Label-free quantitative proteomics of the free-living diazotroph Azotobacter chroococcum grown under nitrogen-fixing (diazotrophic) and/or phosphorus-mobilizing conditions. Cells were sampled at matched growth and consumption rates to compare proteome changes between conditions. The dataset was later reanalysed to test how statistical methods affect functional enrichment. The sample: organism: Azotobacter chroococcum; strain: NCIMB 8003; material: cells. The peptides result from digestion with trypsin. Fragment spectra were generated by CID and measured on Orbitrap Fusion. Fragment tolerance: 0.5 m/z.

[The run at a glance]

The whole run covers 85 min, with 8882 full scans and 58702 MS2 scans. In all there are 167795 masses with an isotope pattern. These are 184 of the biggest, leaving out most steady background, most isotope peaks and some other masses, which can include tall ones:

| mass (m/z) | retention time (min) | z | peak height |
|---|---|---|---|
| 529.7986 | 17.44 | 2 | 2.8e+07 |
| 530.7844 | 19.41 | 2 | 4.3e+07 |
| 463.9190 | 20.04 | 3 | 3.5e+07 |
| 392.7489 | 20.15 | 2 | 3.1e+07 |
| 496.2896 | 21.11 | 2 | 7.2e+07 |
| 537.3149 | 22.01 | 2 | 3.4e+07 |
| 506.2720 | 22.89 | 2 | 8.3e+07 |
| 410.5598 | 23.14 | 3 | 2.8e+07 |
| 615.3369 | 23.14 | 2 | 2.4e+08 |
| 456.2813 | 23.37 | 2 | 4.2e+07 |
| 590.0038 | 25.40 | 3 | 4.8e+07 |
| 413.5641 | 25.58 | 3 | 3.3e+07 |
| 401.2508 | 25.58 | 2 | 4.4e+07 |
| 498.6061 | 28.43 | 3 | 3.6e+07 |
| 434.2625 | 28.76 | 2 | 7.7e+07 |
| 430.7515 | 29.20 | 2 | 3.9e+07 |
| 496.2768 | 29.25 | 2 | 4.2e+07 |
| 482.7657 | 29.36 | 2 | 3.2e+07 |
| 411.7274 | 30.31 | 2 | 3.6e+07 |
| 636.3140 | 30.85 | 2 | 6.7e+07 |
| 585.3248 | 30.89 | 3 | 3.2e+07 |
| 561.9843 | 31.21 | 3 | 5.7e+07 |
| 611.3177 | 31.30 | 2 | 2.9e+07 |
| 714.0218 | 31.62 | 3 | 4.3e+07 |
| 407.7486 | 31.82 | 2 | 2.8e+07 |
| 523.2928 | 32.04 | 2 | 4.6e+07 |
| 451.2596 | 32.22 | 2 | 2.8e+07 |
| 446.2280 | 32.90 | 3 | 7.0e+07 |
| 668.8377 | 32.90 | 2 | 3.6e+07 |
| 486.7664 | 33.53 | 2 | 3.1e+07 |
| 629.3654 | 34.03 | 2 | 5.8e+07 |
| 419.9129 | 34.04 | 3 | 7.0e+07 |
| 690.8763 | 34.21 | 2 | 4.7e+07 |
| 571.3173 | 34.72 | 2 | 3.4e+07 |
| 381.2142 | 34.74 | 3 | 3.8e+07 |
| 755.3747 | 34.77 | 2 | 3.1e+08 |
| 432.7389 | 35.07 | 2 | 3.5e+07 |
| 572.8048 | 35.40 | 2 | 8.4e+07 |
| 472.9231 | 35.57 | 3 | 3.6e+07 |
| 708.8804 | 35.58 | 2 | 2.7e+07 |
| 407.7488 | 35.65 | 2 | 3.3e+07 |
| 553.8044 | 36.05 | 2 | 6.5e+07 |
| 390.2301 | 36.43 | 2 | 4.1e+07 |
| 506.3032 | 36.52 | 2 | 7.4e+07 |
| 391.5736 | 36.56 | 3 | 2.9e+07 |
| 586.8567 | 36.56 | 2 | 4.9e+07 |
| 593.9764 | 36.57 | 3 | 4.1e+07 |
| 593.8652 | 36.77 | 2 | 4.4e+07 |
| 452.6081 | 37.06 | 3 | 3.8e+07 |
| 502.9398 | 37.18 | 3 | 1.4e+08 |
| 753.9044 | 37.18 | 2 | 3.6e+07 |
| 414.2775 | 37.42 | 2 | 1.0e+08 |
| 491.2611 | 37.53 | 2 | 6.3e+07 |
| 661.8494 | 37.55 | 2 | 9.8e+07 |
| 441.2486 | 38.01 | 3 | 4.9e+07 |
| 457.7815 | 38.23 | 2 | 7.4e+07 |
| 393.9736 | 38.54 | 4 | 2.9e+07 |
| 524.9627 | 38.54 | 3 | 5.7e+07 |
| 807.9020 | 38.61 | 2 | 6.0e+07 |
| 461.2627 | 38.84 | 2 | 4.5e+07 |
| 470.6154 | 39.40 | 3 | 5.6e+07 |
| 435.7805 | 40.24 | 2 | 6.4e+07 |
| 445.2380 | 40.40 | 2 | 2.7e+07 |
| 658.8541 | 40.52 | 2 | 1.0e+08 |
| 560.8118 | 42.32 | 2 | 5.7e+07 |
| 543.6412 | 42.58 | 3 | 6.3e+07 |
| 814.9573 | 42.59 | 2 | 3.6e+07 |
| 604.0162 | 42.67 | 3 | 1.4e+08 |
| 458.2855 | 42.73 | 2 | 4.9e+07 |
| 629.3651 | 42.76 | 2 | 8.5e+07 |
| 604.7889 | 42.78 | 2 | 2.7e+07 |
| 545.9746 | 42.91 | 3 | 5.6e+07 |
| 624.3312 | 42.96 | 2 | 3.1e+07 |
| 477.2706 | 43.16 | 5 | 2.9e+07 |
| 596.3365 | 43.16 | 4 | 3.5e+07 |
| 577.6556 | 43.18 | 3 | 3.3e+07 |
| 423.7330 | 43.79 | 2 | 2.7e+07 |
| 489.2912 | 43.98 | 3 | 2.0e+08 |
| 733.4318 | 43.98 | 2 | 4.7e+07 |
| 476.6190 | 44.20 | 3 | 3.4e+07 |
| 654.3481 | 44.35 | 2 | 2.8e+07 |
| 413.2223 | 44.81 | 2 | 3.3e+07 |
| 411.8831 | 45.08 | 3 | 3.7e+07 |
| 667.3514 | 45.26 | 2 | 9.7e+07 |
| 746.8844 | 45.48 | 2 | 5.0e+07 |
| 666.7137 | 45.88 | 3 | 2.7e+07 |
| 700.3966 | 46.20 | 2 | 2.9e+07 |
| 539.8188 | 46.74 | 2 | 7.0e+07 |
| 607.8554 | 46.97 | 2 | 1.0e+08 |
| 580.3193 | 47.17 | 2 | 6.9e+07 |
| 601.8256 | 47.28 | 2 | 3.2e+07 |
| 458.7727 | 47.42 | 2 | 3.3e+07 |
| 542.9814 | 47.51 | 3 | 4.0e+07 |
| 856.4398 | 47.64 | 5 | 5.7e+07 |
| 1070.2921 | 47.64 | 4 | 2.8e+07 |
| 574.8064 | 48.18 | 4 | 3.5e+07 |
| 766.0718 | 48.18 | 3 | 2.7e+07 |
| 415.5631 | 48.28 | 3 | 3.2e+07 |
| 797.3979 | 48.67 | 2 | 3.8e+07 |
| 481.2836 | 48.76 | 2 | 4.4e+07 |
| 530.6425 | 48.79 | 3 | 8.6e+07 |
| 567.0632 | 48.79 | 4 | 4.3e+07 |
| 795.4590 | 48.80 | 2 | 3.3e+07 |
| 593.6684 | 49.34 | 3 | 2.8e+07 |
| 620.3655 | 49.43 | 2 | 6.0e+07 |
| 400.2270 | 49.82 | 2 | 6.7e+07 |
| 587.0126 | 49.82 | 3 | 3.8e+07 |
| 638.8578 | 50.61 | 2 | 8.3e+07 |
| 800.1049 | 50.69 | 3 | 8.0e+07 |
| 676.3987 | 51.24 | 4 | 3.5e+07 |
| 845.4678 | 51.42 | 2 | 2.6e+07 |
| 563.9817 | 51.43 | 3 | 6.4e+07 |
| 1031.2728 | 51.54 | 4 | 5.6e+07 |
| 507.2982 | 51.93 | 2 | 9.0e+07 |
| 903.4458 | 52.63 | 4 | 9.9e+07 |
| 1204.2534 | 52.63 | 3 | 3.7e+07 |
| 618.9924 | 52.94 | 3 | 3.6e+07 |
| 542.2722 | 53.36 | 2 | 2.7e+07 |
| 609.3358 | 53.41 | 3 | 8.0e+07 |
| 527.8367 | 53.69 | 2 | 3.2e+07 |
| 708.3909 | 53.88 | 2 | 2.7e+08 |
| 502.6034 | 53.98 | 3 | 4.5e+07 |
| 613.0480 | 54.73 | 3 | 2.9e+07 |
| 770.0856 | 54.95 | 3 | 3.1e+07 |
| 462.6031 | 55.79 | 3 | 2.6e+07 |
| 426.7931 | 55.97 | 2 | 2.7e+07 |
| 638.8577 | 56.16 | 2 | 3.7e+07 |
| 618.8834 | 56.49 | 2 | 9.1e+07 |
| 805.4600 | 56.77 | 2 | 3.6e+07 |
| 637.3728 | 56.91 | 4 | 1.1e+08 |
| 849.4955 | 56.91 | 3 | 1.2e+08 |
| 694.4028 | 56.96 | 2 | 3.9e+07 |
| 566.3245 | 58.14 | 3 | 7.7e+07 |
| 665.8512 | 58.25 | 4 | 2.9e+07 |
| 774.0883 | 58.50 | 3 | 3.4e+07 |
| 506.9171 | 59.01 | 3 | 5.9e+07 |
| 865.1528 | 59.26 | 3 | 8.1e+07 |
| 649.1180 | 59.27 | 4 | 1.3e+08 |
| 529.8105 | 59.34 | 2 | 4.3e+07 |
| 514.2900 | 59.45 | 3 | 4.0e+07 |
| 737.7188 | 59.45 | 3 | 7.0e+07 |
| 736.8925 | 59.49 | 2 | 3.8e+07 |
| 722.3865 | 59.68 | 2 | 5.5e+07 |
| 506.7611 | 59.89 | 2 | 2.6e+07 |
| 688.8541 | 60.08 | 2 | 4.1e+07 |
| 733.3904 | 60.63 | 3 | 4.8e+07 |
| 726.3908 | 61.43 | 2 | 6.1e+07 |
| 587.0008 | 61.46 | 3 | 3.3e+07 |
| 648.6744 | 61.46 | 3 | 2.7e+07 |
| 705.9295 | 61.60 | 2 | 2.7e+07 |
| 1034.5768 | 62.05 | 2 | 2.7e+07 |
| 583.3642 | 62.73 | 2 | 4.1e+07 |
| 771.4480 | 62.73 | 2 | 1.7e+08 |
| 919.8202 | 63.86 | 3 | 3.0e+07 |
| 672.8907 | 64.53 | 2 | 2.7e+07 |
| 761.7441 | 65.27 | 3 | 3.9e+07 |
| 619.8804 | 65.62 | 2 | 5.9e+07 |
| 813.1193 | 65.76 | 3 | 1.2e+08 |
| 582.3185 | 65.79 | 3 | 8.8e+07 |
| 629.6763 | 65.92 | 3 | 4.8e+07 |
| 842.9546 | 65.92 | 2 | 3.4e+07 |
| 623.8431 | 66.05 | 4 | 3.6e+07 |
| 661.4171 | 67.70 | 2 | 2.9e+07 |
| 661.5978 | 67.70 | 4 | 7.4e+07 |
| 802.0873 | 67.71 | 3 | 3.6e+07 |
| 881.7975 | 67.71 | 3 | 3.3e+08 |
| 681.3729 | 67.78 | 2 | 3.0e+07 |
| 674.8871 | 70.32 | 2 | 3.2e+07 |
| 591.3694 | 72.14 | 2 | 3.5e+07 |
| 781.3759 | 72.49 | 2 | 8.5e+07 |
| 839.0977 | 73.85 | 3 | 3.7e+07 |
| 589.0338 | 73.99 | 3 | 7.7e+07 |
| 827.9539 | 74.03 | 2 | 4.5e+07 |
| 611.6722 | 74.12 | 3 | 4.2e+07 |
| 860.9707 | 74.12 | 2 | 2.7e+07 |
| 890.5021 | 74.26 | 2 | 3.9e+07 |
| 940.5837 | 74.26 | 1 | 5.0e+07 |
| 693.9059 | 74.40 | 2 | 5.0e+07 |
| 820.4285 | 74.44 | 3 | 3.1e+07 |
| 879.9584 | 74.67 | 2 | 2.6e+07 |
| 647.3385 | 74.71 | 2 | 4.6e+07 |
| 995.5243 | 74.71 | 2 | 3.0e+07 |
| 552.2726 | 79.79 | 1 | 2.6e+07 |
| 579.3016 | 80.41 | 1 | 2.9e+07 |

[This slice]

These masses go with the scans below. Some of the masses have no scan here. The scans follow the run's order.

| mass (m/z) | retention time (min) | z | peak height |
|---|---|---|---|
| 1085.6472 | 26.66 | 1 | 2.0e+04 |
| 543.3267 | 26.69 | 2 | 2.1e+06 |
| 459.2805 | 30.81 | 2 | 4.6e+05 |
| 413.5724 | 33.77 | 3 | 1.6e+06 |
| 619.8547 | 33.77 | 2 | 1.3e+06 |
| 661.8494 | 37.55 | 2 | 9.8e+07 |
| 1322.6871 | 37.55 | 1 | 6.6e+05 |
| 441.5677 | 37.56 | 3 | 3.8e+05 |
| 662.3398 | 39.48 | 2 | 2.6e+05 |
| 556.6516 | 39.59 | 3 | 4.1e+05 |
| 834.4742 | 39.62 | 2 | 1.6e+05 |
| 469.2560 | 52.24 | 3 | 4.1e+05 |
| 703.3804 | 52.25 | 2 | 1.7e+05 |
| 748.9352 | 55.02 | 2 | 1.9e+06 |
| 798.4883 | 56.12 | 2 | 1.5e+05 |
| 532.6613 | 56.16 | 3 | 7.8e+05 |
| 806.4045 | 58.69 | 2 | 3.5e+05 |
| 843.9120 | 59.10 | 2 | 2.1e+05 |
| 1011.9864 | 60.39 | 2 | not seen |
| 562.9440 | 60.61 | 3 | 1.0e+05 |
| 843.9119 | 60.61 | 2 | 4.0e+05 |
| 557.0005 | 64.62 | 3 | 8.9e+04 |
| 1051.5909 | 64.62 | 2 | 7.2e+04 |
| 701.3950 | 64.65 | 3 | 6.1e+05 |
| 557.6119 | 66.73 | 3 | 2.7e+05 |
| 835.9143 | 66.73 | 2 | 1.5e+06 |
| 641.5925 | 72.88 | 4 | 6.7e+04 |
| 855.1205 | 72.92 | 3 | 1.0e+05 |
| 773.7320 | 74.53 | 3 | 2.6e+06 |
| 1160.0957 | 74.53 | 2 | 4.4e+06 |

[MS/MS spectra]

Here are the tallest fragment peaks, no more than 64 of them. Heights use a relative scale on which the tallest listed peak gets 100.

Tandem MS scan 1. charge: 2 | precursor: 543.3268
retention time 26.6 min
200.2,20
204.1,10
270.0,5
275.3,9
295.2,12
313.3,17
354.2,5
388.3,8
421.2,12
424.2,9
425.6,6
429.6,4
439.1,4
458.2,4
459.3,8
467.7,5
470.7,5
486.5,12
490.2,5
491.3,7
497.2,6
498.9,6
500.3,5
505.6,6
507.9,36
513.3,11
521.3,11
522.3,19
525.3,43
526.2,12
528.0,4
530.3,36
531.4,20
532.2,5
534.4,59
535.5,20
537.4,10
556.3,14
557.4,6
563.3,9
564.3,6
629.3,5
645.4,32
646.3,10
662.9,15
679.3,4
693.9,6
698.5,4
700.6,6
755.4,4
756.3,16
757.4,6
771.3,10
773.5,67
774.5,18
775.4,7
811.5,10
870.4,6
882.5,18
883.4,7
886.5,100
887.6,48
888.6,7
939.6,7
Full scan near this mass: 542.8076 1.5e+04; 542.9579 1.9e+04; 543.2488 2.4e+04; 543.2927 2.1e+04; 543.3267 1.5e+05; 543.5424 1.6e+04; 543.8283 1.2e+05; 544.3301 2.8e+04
What it could be: {"AKLQDAALAGK": "99%"}
Marked peaks:
- b2, 200.2
- y2, 204.1
- y3, 275.3
- b3-H2O, 295.2
- b3, 313.3
- y4, 388.3
- b4-NH3, 424.2
- y5, 459.3
- y10++, 507.9
- y6-NH3, 513.3
- y6, 530.3
- parent-H2O++, 534.4
- b5, 556.3
- b5 iso1, 557.4
- y7, 645.4
- y7 iso1, 646.3
- b7, 698.5
- y8-H2O, 755.4
- y8, 773.5
- y8 iso1, 774.5
- b8, 811.5
- b9, 882.5
- b9 iso1, 883.4
- y9, 886.5
- y9 iso1, 887.6
- b10, 939.6

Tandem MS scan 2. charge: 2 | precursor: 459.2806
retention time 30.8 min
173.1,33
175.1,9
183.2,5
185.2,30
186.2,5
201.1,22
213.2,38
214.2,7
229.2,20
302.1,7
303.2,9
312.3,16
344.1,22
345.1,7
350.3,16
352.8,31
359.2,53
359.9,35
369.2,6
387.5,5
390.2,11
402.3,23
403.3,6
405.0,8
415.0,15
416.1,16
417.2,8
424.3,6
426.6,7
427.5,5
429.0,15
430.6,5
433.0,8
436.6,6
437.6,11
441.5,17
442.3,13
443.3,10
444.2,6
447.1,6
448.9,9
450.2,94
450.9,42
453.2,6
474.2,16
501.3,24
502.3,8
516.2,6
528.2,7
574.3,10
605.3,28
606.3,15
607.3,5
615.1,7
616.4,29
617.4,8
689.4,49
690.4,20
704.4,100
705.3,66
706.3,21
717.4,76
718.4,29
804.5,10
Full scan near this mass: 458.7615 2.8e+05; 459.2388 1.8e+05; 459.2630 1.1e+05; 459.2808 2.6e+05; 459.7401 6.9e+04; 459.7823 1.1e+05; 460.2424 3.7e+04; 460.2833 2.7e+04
What it could be: {"SLTDVVKR": "99%"}
Marked peaks:
- a2, 173.1
- y1, 175.1
- b2-H2O, 183.2
- b2, 201.1
- b3, 302.1
- y2, 303.2
- y6++, 359.2
- y3, 402.3
- y3 iso1, 403.3
- parent-H2O++, 450.2
- y4, 501.3
- y4 iso1, 502.3
- b5, 516.2
- y5, 616.4
- y5 iso1, 617.4
- y6, 717.4
- y6 iso1, 718.4

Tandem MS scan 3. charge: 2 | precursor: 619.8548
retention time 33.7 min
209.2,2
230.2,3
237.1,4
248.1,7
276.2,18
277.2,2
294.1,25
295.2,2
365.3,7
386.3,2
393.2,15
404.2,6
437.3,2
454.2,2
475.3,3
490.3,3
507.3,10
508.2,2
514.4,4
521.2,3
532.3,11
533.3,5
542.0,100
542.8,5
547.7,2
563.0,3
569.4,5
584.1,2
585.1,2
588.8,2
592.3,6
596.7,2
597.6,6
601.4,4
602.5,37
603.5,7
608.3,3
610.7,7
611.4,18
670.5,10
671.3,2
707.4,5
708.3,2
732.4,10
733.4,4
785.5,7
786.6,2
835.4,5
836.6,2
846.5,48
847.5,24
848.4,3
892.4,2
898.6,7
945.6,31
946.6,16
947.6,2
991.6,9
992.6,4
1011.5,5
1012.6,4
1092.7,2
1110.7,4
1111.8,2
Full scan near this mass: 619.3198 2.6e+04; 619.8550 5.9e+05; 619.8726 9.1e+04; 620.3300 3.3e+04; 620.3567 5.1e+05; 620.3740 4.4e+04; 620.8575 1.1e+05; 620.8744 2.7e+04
What it could be: {"GVHVNLSGAGVTK": "99%"}
Marked peaks:
- y2-H2O, 230.2
- y2, 248.1
- b3-H2O, 276.2
- b3, 294.1
- a4, 365.3
- b4, 393.2
- y4, 404.2
- y5, 475.3
- b5-NH3, 490.3
- b5, 507.3
- b5 iso1, 508.2
- y6-H2O, 514.4
- y6, 532.3
- y6 iso1, 533.3
- y11++, 542.0
- y7-H2O, 601.4
- b6-H2O or y7-NH3, 602.5
- b7, 707.4
- b7 iso1, 708.3
- y8, 732.4
- y8 iso1, 733.4
- b9, 835.4
- b9 iso1, 836.6
- y9, 846.5
- y9 iso1, 847.5
- b10, 892.4
- y10, 945.6
- y10 iso1, 946.6
- b11, 991.6
- b11 iso1, 992.6

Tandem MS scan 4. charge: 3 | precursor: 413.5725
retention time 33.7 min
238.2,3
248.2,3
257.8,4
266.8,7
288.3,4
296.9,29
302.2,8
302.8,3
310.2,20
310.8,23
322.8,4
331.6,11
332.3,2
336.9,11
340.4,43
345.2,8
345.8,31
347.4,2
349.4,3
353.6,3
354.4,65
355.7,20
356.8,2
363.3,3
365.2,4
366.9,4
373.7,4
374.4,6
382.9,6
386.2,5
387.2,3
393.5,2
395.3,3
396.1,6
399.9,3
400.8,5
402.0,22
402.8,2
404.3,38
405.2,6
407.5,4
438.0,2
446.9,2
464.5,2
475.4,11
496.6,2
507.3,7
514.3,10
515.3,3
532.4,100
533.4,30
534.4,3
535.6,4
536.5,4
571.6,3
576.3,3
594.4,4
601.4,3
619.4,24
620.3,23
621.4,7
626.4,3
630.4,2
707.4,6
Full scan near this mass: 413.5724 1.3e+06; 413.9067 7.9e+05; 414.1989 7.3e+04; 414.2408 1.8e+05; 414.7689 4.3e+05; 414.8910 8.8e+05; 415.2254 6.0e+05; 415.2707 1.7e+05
The same neutral mass as scan 3, in a different charge state and at about the same time. Recurring here: scan 3's b5, b7, y2, y4, y5 and y6.
What it could be: {"GVHVNLSGAGVTK": "99%"}
Marked peaks:
- y2, 248.2
- y7++, 310.2
- b7++, 354.4
- y4, 404.3
- y4 iso1, 405.2
- y5, 475.4
- b5, 507.3
- y6-H2O, 514.3
- y6-H2O iso1, 515.3
- y6, 532.4
- y6 iso1, 533.4
- y7, 619.4
- b7, 707.4

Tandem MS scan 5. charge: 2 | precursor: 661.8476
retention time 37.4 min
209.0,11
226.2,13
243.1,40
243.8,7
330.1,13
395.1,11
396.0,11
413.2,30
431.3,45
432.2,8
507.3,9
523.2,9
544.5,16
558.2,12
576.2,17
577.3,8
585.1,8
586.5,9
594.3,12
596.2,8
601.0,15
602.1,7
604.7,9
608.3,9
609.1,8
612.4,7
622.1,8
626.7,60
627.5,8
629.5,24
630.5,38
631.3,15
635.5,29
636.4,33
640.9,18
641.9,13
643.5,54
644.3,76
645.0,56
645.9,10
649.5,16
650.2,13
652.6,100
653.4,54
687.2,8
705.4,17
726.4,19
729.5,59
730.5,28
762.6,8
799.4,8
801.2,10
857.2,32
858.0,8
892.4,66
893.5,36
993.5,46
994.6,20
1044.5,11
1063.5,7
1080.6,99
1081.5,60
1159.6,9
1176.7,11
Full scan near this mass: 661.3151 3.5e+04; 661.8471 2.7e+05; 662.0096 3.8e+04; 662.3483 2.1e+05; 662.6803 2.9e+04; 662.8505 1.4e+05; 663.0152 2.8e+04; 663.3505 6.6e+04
What it could be: {"NQSTYANLGAGVK": "99%"}
Marked peaks:
- b2-NH3, 226.2
- b2, 243.1
- b3, 330.1
- b4-H2O, 413.2
- y5, 431.3
- y5 iso1, 432.2
- b5-H2O, 576.2
- b5, 594.3
- y12++, 604.7
- parent-H2O++, 652.6
- y8, 729.5
- y8 iso1, 730.5
- y9, 892.4
- y9 iso1, 893.5
- y10, 993.5
- y10 iso1, 994.6
- y11-NH3, 1063.5
- y11, 1080.6
- y11 iso1, 1081.5
- b12-NH3, 1159.6

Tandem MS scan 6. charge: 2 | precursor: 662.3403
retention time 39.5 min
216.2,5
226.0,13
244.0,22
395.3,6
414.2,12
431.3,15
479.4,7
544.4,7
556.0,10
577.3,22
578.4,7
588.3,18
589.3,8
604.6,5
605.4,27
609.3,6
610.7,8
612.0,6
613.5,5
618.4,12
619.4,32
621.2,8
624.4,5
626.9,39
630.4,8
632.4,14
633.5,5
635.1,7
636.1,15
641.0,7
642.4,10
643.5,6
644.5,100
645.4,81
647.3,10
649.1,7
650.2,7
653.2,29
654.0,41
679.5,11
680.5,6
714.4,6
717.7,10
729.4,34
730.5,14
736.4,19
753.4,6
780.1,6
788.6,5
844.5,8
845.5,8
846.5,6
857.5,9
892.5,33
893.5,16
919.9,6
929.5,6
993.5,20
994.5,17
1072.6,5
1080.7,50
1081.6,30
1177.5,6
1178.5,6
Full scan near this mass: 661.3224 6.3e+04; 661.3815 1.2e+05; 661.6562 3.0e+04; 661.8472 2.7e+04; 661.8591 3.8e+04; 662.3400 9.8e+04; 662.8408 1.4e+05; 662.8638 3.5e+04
Compared with scan 5, the neutral mass is about 0.99 Da heavier. The peaks in common include scan 5's y5, y8, y9, y10 and y11.
What it could be: {"NQ(+0.98)STYANLGAGVK": "55%", "N(+0.98)QSTYANLGAGVK": "40%"}
Localization is not certain.
Marked peaks (best match):
- a2, 216.2
- b2-H2O, 226.0
- b2, 244.0
- b4-H2O or y5-NH3, 414.2
- y5, 431.3
- y6, 544.4
- b5-H2O, 577.3
- b5-H2O iso1, 578.4
- y12++, 605.4
- parent-H2O++, 653.2
- y8, 729.4
- y8 iso1, 730.5
- y9, 892.5
- y10, 993.5
- y11, 1080.7
- y11 iso1, 1081.6
- b12, 1177.5

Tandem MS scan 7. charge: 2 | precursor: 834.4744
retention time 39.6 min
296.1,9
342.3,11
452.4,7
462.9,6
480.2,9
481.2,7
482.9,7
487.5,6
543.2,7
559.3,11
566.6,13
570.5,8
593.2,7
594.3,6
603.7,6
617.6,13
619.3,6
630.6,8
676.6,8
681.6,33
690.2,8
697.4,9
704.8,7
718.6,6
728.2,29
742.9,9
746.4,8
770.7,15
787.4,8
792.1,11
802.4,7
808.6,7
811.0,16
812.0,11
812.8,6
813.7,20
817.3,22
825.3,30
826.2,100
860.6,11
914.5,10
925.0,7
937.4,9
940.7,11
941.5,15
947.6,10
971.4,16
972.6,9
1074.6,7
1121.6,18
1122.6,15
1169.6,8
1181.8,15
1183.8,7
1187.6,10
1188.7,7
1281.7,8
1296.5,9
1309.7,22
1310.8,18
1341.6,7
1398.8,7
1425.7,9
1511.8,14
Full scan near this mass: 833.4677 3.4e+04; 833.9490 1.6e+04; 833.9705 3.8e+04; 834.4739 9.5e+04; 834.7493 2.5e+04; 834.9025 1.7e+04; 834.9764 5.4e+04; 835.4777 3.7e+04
What it could be: {"RLQSVLGGEVAAQPSR": "99%"}
Marked peaks:
- y3-NH3, 342.3
- b6, 697.4
- y7, 728.2
- parent-H2O++, 825.3
- y9, 914.5
- b9, 940.7
- y10, 971.4
- b12, 1181.8
- y12, 1183.8
- a13, 1281.7
- b13, 1309.7
- b13 iso1, 1310.8
- y14, 1398.8
- y15, 1511.8

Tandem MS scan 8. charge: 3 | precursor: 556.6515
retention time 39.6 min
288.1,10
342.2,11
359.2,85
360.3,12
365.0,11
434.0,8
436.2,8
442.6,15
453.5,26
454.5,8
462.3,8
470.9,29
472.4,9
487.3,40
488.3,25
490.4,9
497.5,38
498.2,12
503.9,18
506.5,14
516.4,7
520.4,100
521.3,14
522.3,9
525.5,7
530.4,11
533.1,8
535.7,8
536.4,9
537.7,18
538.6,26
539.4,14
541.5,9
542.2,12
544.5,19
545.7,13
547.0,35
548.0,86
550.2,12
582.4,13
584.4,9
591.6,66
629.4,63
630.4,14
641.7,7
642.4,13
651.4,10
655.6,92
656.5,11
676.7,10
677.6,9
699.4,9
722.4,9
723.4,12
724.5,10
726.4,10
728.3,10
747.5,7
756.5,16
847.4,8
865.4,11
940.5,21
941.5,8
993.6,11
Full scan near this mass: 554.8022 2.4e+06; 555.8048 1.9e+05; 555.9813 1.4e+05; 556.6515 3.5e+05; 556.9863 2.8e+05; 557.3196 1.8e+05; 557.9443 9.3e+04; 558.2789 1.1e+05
What it could be: {"RLQSVLGGEVAAQPSR": "99%"}
Marked peaks:
- y3-NH3, 342.2
- y3, 359.2
- y3 iso1, 360.3
- b9++, 470.9
- y4, 487.3
- b10++, 520.4
- b11-H2O++, 547.0
- b5, 584.4
- b12++, 591.6
- y6, 629.4
- y6 iso1, 630.4
- b13++, 655.6
- y7, 728.3
- y15++, 756.5
- b9, 940.5
- b9 iso1, 941.5

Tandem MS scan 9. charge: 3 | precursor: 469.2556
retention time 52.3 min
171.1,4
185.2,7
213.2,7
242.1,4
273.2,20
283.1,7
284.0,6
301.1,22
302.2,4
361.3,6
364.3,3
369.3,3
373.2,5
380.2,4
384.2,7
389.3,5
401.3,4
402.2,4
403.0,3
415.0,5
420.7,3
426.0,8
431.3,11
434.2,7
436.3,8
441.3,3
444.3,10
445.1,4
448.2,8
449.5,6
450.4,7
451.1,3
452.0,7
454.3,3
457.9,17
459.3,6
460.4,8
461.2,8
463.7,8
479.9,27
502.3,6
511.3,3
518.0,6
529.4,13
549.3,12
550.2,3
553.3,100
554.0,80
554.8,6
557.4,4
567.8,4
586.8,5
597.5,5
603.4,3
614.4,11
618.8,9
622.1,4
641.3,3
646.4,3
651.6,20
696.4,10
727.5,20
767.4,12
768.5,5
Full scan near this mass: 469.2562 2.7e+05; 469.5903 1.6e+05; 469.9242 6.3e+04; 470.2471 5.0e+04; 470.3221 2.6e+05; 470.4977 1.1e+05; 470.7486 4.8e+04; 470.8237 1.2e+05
What it could be: {"NWFAQRLESVR": "98%"}
Marked peaks:
- a2, 273.2
- b2, 301.1
- y3, 361.3
- y10+++ or b3-NH3, 431.3
- y7++, 444.3
- b3, 448.2
- y8++, 479.9
- y9++, 553.3
- y5, 603.4

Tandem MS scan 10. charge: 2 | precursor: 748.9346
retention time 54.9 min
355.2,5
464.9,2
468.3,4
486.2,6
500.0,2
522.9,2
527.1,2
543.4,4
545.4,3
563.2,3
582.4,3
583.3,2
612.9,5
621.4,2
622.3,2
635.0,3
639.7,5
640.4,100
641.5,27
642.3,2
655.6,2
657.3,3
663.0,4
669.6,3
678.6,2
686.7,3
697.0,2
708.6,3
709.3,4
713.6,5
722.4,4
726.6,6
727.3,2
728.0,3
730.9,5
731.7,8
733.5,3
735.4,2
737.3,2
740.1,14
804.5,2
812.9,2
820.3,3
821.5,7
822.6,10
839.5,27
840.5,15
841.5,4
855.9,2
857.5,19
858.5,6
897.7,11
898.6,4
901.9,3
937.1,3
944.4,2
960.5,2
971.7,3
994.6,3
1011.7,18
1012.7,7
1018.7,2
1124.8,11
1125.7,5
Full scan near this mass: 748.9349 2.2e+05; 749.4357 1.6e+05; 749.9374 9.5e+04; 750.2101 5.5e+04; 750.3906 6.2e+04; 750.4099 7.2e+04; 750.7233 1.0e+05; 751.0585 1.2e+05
What it could be: {"TATVINGSLPGPTLR": "99%"}
Marked peaks:
- b4-H2O, 355.2
- y5, 543.4
- b6-H2O, 582.4
- y6, 640.4
- y6 iso1, 641.5
- b8-NH3, 727.3
- y7-H2O, 735.4
- parent-H2O++, 740.1
- y8-H2O, 822.6
- b9-H2O, 839.5
- b9, 857.5
- b9 iso1, 858.5
- y9, 897.7
- y9 iso1, 898.6
- y10 or b11, 1011.7
- y11, 1124.8
- y11 iso1, 1125.7

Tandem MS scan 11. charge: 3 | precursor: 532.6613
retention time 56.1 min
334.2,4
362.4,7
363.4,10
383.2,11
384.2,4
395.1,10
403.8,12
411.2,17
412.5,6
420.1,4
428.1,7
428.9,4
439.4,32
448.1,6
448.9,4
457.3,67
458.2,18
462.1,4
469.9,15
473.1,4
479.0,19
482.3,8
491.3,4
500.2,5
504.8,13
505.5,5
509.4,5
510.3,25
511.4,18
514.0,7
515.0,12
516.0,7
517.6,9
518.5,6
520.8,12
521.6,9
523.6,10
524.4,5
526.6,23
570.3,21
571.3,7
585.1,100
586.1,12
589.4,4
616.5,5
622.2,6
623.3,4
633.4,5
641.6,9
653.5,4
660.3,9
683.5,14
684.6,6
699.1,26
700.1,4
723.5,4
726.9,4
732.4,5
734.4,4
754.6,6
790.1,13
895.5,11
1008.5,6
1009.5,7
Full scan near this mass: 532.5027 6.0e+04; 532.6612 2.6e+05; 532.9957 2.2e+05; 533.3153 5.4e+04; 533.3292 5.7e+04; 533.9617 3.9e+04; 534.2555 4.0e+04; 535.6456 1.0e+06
What it could be: {"QADIVITTALIPGRK": "99%"}
Marked peaks:
- b4-NH3, 411.2
- y4-H2O, 439.4
- y4, 457.3
- y4 iso1, 458.2
- y9-H2O++, 469.9
- y9++, 479.0
- b10-H2O++, 504.8
- b5-NH3, 510.3
- b10++, 514.0
- y5, 570.3
- y5 iso1, 571.3
- y11++, 585.1
- y12++, 641.6
- y6, 683.5
- y6 iso1, 684.6
- y13++, 699.1
- y14++, 734.4
- y7, 754.6
- b9-H2O, 895.5

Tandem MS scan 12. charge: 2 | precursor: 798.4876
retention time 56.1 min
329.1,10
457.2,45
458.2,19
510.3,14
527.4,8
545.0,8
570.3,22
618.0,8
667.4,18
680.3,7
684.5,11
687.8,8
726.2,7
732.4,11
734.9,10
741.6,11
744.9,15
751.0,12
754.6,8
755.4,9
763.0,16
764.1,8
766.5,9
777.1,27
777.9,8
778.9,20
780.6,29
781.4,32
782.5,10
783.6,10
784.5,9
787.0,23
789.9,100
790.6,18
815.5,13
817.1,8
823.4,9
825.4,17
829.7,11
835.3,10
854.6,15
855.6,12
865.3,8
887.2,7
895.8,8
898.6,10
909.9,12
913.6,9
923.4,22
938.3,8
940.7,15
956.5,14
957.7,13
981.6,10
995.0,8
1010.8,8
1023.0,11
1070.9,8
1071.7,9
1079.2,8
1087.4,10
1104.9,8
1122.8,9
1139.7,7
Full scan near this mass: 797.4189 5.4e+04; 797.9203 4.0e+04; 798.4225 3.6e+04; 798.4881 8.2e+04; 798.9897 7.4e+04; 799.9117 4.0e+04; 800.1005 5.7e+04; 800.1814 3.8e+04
The same neutral mass as scan 11, in a different charge state and at about the same time. Recurring here: that scan's y4, y5 and y7.
What it could be: {"QADIVITTALIPGRK": "99%"}
Marked peaks:
- y4, 457.2
- b5-NH3, 510.3
- b5, 527.4
- y5, 570.3
- b7, 741.6
- y7, 754.6
- b8-NH3, 825.4
- b9, 913.6
- y9, 956.5
- b11, 1139.7

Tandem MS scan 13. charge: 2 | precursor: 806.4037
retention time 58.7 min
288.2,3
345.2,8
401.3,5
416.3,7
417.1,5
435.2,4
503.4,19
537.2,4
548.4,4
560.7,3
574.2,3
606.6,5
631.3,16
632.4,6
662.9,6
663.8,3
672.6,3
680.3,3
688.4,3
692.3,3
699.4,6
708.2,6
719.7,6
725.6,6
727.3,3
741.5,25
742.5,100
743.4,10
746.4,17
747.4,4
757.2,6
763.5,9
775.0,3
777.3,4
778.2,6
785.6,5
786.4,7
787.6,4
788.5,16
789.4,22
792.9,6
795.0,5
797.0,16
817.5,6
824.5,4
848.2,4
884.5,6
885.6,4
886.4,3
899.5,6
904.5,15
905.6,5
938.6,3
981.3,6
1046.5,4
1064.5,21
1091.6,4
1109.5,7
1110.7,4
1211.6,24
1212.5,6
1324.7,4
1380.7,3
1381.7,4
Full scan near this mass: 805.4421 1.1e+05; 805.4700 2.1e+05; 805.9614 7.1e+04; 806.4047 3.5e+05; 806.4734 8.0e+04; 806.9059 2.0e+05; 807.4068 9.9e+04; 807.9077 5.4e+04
What it could be: {"SSIIFC(+57.02)SADGASALGR": "99%"}
Marked peaks:
- b3, 288.2
- y3, 345.2
- b4, 401.3
- y4, 416.3
- y5, 503.4
- b5, 548.4
- y6, 574.2
- y7, 631.3
- y7 iso1, 632.4
- y13++, 662.9
- a6, 680.3
- b6, 708.2
- y8, 746.4
- y8 iso1, 747.4
- y9, 817.5
- y10, 904.5
- y10 iso1, 905.6
- b9, 981.3
- y11-H2O, 1046.5
- y11, 1064.5
- b11-H2O, 1091.6
- b11, 1109.5
- y12, 1211.6
- y12 iso1, 1212.5
- y13, 1324.7
- b14, 1380.7
- b14 iso1, 1381.7

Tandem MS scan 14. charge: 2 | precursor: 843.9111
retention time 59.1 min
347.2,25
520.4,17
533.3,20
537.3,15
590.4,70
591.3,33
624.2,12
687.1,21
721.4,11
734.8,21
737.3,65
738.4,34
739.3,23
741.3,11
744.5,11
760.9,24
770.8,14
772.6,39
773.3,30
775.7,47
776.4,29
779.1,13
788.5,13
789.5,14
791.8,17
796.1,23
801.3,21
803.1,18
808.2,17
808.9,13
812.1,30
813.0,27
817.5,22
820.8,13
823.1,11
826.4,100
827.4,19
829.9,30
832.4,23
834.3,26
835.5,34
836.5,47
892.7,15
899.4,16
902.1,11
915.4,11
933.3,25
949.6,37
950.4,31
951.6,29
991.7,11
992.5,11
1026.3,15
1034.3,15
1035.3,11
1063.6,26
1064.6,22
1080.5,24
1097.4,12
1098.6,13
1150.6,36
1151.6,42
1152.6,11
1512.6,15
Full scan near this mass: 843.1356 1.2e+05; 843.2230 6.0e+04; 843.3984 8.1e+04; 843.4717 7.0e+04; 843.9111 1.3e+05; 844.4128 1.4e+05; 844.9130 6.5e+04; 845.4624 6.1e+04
What it could be: {"GMSNFSNLVM(+15.99)GSVATR": "99%"}
Marked peaks:
- y3, 347.2
- y5, 533.3
- b5, 537.3
- y6, 590.4
- y6 iso1, 591.3
- b6, 624.2
- b7-NH3, 721.4
- y7, 737.3
- y8, 836.5
- y9, 949.6
- y10, 1063.6
- y10 iso1, 1064.6
- b10-NH3, 1080.5
- b10, 1097.4
- y11, 1150.6
- b15, 1512.6

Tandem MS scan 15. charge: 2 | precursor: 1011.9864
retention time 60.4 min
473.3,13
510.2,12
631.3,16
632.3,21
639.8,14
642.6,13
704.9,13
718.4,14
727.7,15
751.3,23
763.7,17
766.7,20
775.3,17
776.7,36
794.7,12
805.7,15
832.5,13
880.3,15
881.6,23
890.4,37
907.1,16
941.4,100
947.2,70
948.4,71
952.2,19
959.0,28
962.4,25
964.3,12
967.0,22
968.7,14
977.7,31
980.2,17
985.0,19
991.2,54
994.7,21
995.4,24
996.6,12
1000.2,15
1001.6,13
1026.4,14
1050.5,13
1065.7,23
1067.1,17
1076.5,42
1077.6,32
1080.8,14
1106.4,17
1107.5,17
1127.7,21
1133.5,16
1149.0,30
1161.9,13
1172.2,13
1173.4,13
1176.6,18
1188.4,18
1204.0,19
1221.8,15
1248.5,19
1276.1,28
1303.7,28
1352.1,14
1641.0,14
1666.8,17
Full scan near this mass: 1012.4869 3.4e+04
What it could be: {"AAPYGEMQVWDGSGTGQIR": "90%"}
Marked peaks:
- y4, 473.3
- y6, 631.3
- y7, 718.4
- y8, 775.3
- y9, 890.4
- y17++, 941.4
- b9, 947.2
- y10, 1076.5
- y10 iso1, 1077.6
- b10, 1133.5
- b11, 1248.5
- y12, 1303.7

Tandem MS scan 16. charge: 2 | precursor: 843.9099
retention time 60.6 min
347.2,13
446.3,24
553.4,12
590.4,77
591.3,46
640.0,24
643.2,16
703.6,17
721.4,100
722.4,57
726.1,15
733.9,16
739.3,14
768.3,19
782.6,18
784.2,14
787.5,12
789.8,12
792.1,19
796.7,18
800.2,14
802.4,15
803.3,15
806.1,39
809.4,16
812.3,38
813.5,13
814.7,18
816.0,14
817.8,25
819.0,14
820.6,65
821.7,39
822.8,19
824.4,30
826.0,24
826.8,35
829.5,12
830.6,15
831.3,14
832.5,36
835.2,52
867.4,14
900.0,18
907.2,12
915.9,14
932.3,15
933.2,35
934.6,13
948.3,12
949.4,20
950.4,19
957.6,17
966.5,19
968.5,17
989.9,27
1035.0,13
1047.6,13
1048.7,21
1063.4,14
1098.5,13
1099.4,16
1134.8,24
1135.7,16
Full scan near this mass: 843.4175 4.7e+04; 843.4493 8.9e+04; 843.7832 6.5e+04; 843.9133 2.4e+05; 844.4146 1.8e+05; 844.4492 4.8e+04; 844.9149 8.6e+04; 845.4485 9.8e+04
What it could be: {"GM(+15.99)SNFSNLVMGSVATR": "99%"}
Marked peaks:
- y3, 347.2
- y4, 446.3
- b5, 553.4
- y6, 590.4
- y7, 721.4
- y7 iso1, 722.4
- y8, 820.6
- y8 iso1, 821.7
- parent-H2O++, 835.2
- b8, 867.4
- y9, 933.2
- b9-NH3, 949.4
- b9, 966.5
- y10, 1047.6
- y11, 1134.8
- y11 iso1, 1135.7

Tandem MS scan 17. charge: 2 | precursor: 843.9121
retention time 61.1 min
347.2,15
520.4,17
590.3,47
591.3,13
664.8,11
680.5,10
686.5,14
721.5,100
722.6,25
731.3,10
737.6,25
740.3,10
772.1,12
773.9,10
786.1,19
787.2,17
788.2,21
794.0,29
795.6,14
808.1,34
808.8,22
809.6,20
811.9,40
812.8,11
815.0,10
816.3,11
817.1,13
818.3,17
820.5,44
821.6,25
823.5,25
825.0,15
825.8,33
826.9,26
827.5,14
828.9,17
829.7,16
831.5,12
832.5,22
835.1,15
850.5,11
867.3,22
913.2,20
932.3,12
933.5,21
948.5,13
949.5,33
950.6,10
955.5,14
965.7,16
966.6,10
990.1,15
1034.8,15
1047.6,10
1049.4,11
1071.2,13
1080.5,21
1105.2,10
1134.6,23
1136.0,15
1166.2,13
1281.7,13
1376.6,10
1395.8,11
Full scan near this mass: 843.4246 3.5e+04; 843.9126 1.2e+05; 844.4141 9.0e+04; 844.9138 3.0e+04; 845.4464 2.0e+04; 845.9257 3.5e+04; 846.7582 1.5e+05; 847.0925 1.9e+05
The same precursor as scan 16. The peaks in common include that scan's b8, y3, y6, y7, y8, y9, y10 and y11.
What it could be: {"GM(+15.99)SNFSNLVMGSVATR": "99%"}
Marked peaks:
- y3, 347.2
- y6, 590.3
- y6 iso1, 591.3
- y7, 721.5
- y7 iso1, 722.6
- y8, 820.5
- y8 iso1, 821.6
- parent-H2O++, 835.1
- b8, 867.3
- y9, 933.5
- b9-H2O, 948.5
- b9-NH3, 949.5
- b9-NH3 iso1, 950.6
- y10, 1047.6
- b10-NH3, 1080.5
- y11, 1134.6
- y12, 1281.7
- y13, 1395.8

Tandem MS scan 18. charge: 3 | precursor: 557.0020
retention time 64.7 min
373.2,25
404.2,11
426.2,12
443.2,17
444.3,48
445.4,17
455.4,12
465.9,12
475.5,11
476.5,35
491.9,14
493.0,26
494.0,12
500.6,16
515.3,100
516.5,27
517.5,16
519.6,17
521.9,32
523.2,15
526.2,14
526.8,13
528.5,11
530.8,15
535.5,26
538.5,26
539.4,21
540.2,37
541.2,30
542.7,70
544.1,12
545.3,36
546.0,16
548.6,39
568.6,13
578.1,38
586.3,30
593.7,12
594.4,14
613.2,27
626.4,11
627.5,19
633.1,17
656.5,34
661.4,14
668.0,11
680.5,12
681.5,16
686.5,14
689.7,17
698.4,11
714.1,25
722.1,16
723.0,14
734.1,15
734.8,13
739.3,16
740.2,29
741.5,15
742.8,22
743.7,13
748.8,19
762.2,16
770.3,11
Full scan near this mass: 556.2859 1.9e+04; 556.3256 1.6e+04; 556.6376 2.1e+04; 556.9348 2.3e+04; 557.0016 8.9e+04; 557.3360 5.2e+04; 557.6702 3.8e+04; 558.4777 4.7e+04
What it could be: {"GKIVDLLTDQAAAVVR": "99%"}
Marked peaks:
- y3, 373.2
- y4, 444.3
- y4 iso1, 445.4
- y9++, 465.9
- y5, 515.3
- b10++, 542.7
- b11++, 578.1
- y6, 586.3
- b6, 626.4
- b14++, 698.4

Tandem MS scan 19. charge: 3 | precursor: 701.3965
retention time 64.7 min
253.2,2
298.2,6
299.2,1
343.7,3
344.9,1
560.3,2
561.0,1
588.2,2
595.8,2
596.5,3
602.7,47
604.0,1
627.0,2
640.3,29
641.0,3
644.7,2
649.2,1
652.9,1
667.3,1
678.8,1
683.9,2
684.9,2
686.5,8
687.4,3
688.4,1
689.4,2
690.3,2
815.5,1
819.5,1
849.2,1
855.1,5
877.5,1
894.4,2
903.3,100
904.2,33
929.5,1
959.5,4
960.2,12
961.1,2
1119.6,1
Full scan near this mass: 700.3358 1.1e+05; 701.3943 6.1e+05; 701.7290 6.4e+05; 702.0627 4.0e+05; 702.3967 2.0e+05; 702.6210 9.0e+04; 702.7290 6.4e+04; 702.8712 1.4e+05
What it could be: {"AIIPANINHTELEPMIIGR": "90%"}
Marked peaks:
- b3, 298.2
- y6++, 343.7
- y16+++, 602.7
- y17+++, 640.3
- b12++, 644.7
- y6, 686.5
- y6 iso1, 687.4
- y16++, 903.3
- y17++, 959.5

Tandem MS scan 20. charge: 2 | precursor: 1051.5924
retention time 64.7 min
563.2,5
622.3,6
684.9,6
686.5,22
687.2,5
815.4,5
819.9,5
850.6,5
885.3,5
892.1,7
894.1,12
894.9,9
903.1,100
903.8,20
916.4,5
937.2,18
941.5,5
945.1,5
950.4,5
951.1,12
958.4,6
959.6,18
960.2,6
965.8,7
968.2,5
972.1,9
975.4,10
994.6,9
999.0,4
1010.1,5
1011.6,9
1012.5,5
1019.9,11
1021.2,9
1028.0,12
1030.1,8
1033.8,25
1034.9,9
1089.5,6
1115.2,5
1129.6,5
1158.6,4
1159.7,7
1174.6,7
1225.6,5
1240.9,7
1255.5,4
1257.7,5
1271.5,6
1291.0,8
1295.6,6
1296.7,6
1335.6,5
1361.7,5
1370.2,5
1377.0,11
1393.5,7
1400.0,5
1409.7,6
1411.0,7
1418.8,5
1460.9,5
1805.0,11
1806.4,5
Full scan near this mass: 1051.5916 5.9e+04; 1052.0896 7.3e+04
Same neutral mass as scan 19, at another charge and at about the same time. Shared peaks include that scan's y6, y16++ and y17++.
What it could be: {"AIIPANINHTELEPMIIGR": "90%"}
Marked peaks:
- b6-NH3, 563.2
- y6, 686.5
- y7, 815.4
- y16-H2O++, 894.1
- y16++, 903.1
- y17++, 959.6
- y10, 1158.6
- b11, 1174.6
- y11, 1295.6
- y12, 1409.7
- y16, 1805.0

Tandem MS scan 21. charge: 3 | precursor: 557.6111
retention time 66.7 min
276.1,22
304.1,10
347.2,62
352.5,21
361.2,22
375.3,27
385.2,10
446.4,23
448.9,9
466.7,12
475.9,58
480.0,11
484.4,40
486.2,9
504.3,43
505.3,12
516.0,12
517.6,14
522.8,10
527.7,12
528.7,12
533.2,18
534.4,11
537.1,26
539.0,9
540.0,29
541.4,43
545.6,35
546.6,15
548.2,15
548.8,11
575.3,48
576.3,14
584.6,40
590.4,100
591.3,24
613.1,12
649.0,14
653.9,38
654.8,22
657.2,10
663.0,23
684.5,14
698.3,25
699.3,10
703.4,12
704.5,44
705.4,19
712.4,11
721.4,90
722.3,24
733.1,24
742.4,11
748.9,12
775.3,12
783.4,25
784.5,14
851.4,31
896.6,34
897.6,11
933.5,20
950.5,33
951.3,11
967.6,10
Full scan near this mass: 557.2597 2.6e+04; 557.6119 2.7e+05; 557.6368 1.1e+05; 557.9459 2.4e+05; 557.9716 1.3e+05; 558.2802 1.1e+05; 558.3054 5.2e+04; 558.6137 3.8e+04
Compared with scan 16, the neutral mass is about 15.99 Da lighter. Shared peaks include scan 16's y3, y4, y6, y7 and y9. Moved by the same mass: that scan's b8 to 851.4, b9 to 950.5.
What it could be: {"GMSNFSNLVMGSVATR": "99%"}
Marked peaks:
- b3 or y2, 276.1
- y3, 347.2
- y4, 446.4
- b9++, 475.9
- b10++, 541.4
- y6, 590.4
- y6 iso1, 591.3
- b13-H2O++, 653.9
- b13++, 663.0
- y13++ or b14++, 698.3
- y7-H2O, 703.4
- y7, 721.4
- y7 iso1, 722.3
- b15++, 748.9
- b8, 851.4
- y9, 933.5
- b9, 950.5
- b9 iso1, 951.3

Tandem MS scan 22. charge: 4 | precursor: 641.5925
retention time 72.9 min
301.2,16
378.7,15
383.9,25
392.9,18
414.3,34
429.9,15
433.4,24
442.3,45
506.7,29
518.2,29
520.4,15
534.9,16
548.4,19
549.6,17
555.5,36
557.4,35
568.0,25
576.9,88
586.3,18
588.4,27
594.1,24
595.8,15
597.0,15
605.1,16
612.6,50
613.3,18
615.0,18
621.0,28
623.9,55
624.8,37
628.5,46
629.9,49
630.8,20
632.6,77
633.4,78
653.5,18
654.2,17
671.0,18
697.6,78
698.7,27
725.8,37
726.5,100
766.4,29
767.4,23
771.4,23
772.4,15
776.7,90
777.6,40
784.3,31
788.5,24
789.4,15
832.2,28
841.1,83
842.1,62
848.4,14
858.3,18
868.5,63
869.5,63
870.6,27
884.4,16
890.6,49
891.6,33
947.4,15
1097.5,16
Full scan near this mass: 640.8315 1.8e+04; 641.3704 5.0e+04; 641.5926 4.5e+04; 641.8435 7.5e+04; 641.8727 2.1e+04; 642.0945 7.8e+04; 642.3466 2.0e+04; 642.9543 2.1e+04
What it could be: {"EDGRNVLVETGIGAFFSPELKER": "90%"}
Marked peaks:
- b7++, 392.9
- y7++, 429.9
- b8++, 442.3
- b9++, 506.7
- y14+++, 518.2
- b10++, 557.4
- y9++ or b11-H2O++, 576.9
- y16+++, 594.1
- y10++, 612.6
- b6-NH3, 654.2
- b13++, 671.0
- y12++, 697.6
- y13++, 725.8
- b7-H2O, 766.4
- y6, 771.4
- y14++, 776.7
- b7, 784.3
- y15++, 841.1
- y7, 858.3
- y16++, 890.6
- y17++, 947.4

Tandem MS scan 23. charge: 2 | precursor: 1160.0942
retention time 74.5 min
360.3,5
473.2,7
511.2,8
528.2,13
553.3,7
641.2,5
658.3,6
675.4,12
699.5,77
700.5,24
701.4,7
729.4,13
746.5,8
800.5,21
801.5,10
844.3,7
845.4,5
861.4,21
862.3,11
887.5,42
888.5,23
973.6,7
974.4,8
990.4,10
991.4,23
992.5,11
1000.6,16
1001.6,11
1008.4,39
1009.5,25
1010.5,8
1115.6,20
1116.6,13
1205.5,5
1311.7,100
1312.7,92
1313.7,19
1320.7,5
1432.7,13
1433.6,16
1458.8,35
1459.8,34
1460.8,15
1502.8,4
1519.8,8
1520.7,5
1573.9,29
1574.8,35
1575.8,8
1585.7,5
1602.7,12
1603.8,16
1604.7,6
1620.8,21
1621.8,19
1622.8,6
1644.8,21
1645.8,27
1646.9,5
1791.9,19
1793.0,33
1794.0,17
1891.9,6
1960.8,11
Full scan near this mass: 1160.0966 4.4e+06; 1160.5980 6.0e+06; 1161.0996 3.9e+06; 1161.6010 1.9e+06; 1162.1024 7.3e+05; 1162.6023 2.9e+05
What it could be: {"NADQVFADFPVDLSTPEINVK": "99%"}
Marked peaks:
- y3, 360.3
- y4, 473.2
- b5-NH3, 511.2
- b5, 528.2
- b6-NH3, 658.3
- b6, 675.4
- y6, 699.5
- y6 iso1, 700.5
- b7-NH3, 729.4
- b7, 746.5
- y7, 800.5
- y7 iso1, 801.5
- b8-NH3, 844.3
- b8, 861.4
- b8 iso1, 862.3
- y8, 887.5
- y8 iso1, 888.5
- b9-H2O, 990.4
- b9-NH3, 991.4
- b9-NH3 iso1, 992.5
- y9, 1000.6
- y9 iso1, 1001.6
- b9, 1008.4
- b9 iso1, 1009.5
- y10, 1115.6
- y10 iso1, 1116.6
- y12, 1311.7
- y12 iso1, 1312.7
- b13, 1432.7
- y13, 1458.8
- y13 iso1, 1459.8
- b14-NH3, 1502.8
- b14, 1519.8
- b14 iso1, 1520.7
- y14, 1573.9
- y14 iso1, 1574.8
- b15-H2O, 1602.7
- b15-NH3, 1603.8
- b15-NH3 iso1, 1604.7
- b15, 1620.8
- b15 iso1, 1621.8
- y15, 1644.8
- y16, 1791.9

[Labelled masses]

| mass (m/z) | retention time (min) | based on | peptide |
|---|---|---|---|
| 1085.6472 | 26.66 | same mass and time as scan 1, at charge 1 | AKLQDAALAGK |
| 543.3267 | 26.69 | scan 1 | AKLQDAALAGK |
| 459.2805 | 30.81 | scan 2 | SLTDVVKR |
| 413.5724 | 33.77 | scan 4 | GVHVNLSGAGVTK |
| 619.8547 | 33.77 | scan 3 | GVHVNLSGAGVTK |
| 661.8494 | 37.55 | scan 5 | NQSTYANLGAGVK |
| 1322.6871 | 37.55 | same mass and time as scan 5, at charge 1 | NQSTYANLGAGVK |
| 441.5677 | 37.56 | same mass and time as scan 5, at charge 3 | NQSTYANLGAGVK |
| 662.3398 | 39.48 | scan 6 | NQ(+0.98)STYANLGAGVK (site uncertain) |
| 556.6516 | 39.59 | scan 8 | RLQSVLGGEVAAQPSR |
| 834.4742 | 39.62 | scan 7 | RLQSVLGGEVAAQPSR |
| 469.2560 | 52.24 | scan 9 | NWFAQRLESVR |
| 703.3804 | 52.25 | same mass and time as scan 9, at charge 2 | NWFAQRLESVR |
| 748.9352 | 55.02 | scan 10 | TATVINGSLPGPTLR |
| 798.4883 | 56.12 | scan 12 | QADIVITTALIPGRK |
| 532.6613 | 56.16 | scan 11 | QADIVITTALIPGRK |
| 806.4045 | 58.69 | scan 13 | SSIIFC(+57.02)SADGASALGR |
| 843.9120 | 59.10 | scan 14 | GMSNFSNLVM(+15.99)GSVATR |
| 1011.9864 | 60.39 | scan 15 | AAPYGEMQVWDGSGTGQIR |
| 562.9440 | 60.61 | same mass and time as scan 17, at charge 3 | GM(+15.99)SNFSNLVMGSVATR |
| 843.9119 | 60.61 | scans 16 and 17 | GM(+15.99)SNFSNLVMGSVATR |
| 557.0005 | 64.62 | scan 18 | GKIVDLLTDQAAAVVR |
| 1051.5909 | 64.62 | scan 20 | AIIPANINHTELEPMIIGR |
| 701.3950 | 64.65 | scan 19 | AIIPANINHTELEPMIIGR |
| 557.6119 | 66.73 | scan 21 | GMSNFSNLVMGSVATR |
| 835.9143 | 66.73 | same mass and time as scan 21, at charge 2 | GMSNFSNLVMGSVATR |
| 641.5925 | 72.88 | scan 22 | EDGRNVLVETGIGAFFSPELKER |
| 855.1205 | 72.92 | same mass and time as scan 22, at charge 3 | EDGRNVLVETGIGAFFSPELKER |
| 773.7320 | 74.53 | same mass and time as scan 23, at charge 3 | NADQVFADFPVDLSTPEINVK |
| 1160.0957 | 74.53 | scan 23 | NADQVFADFPVDLSTPEINVK |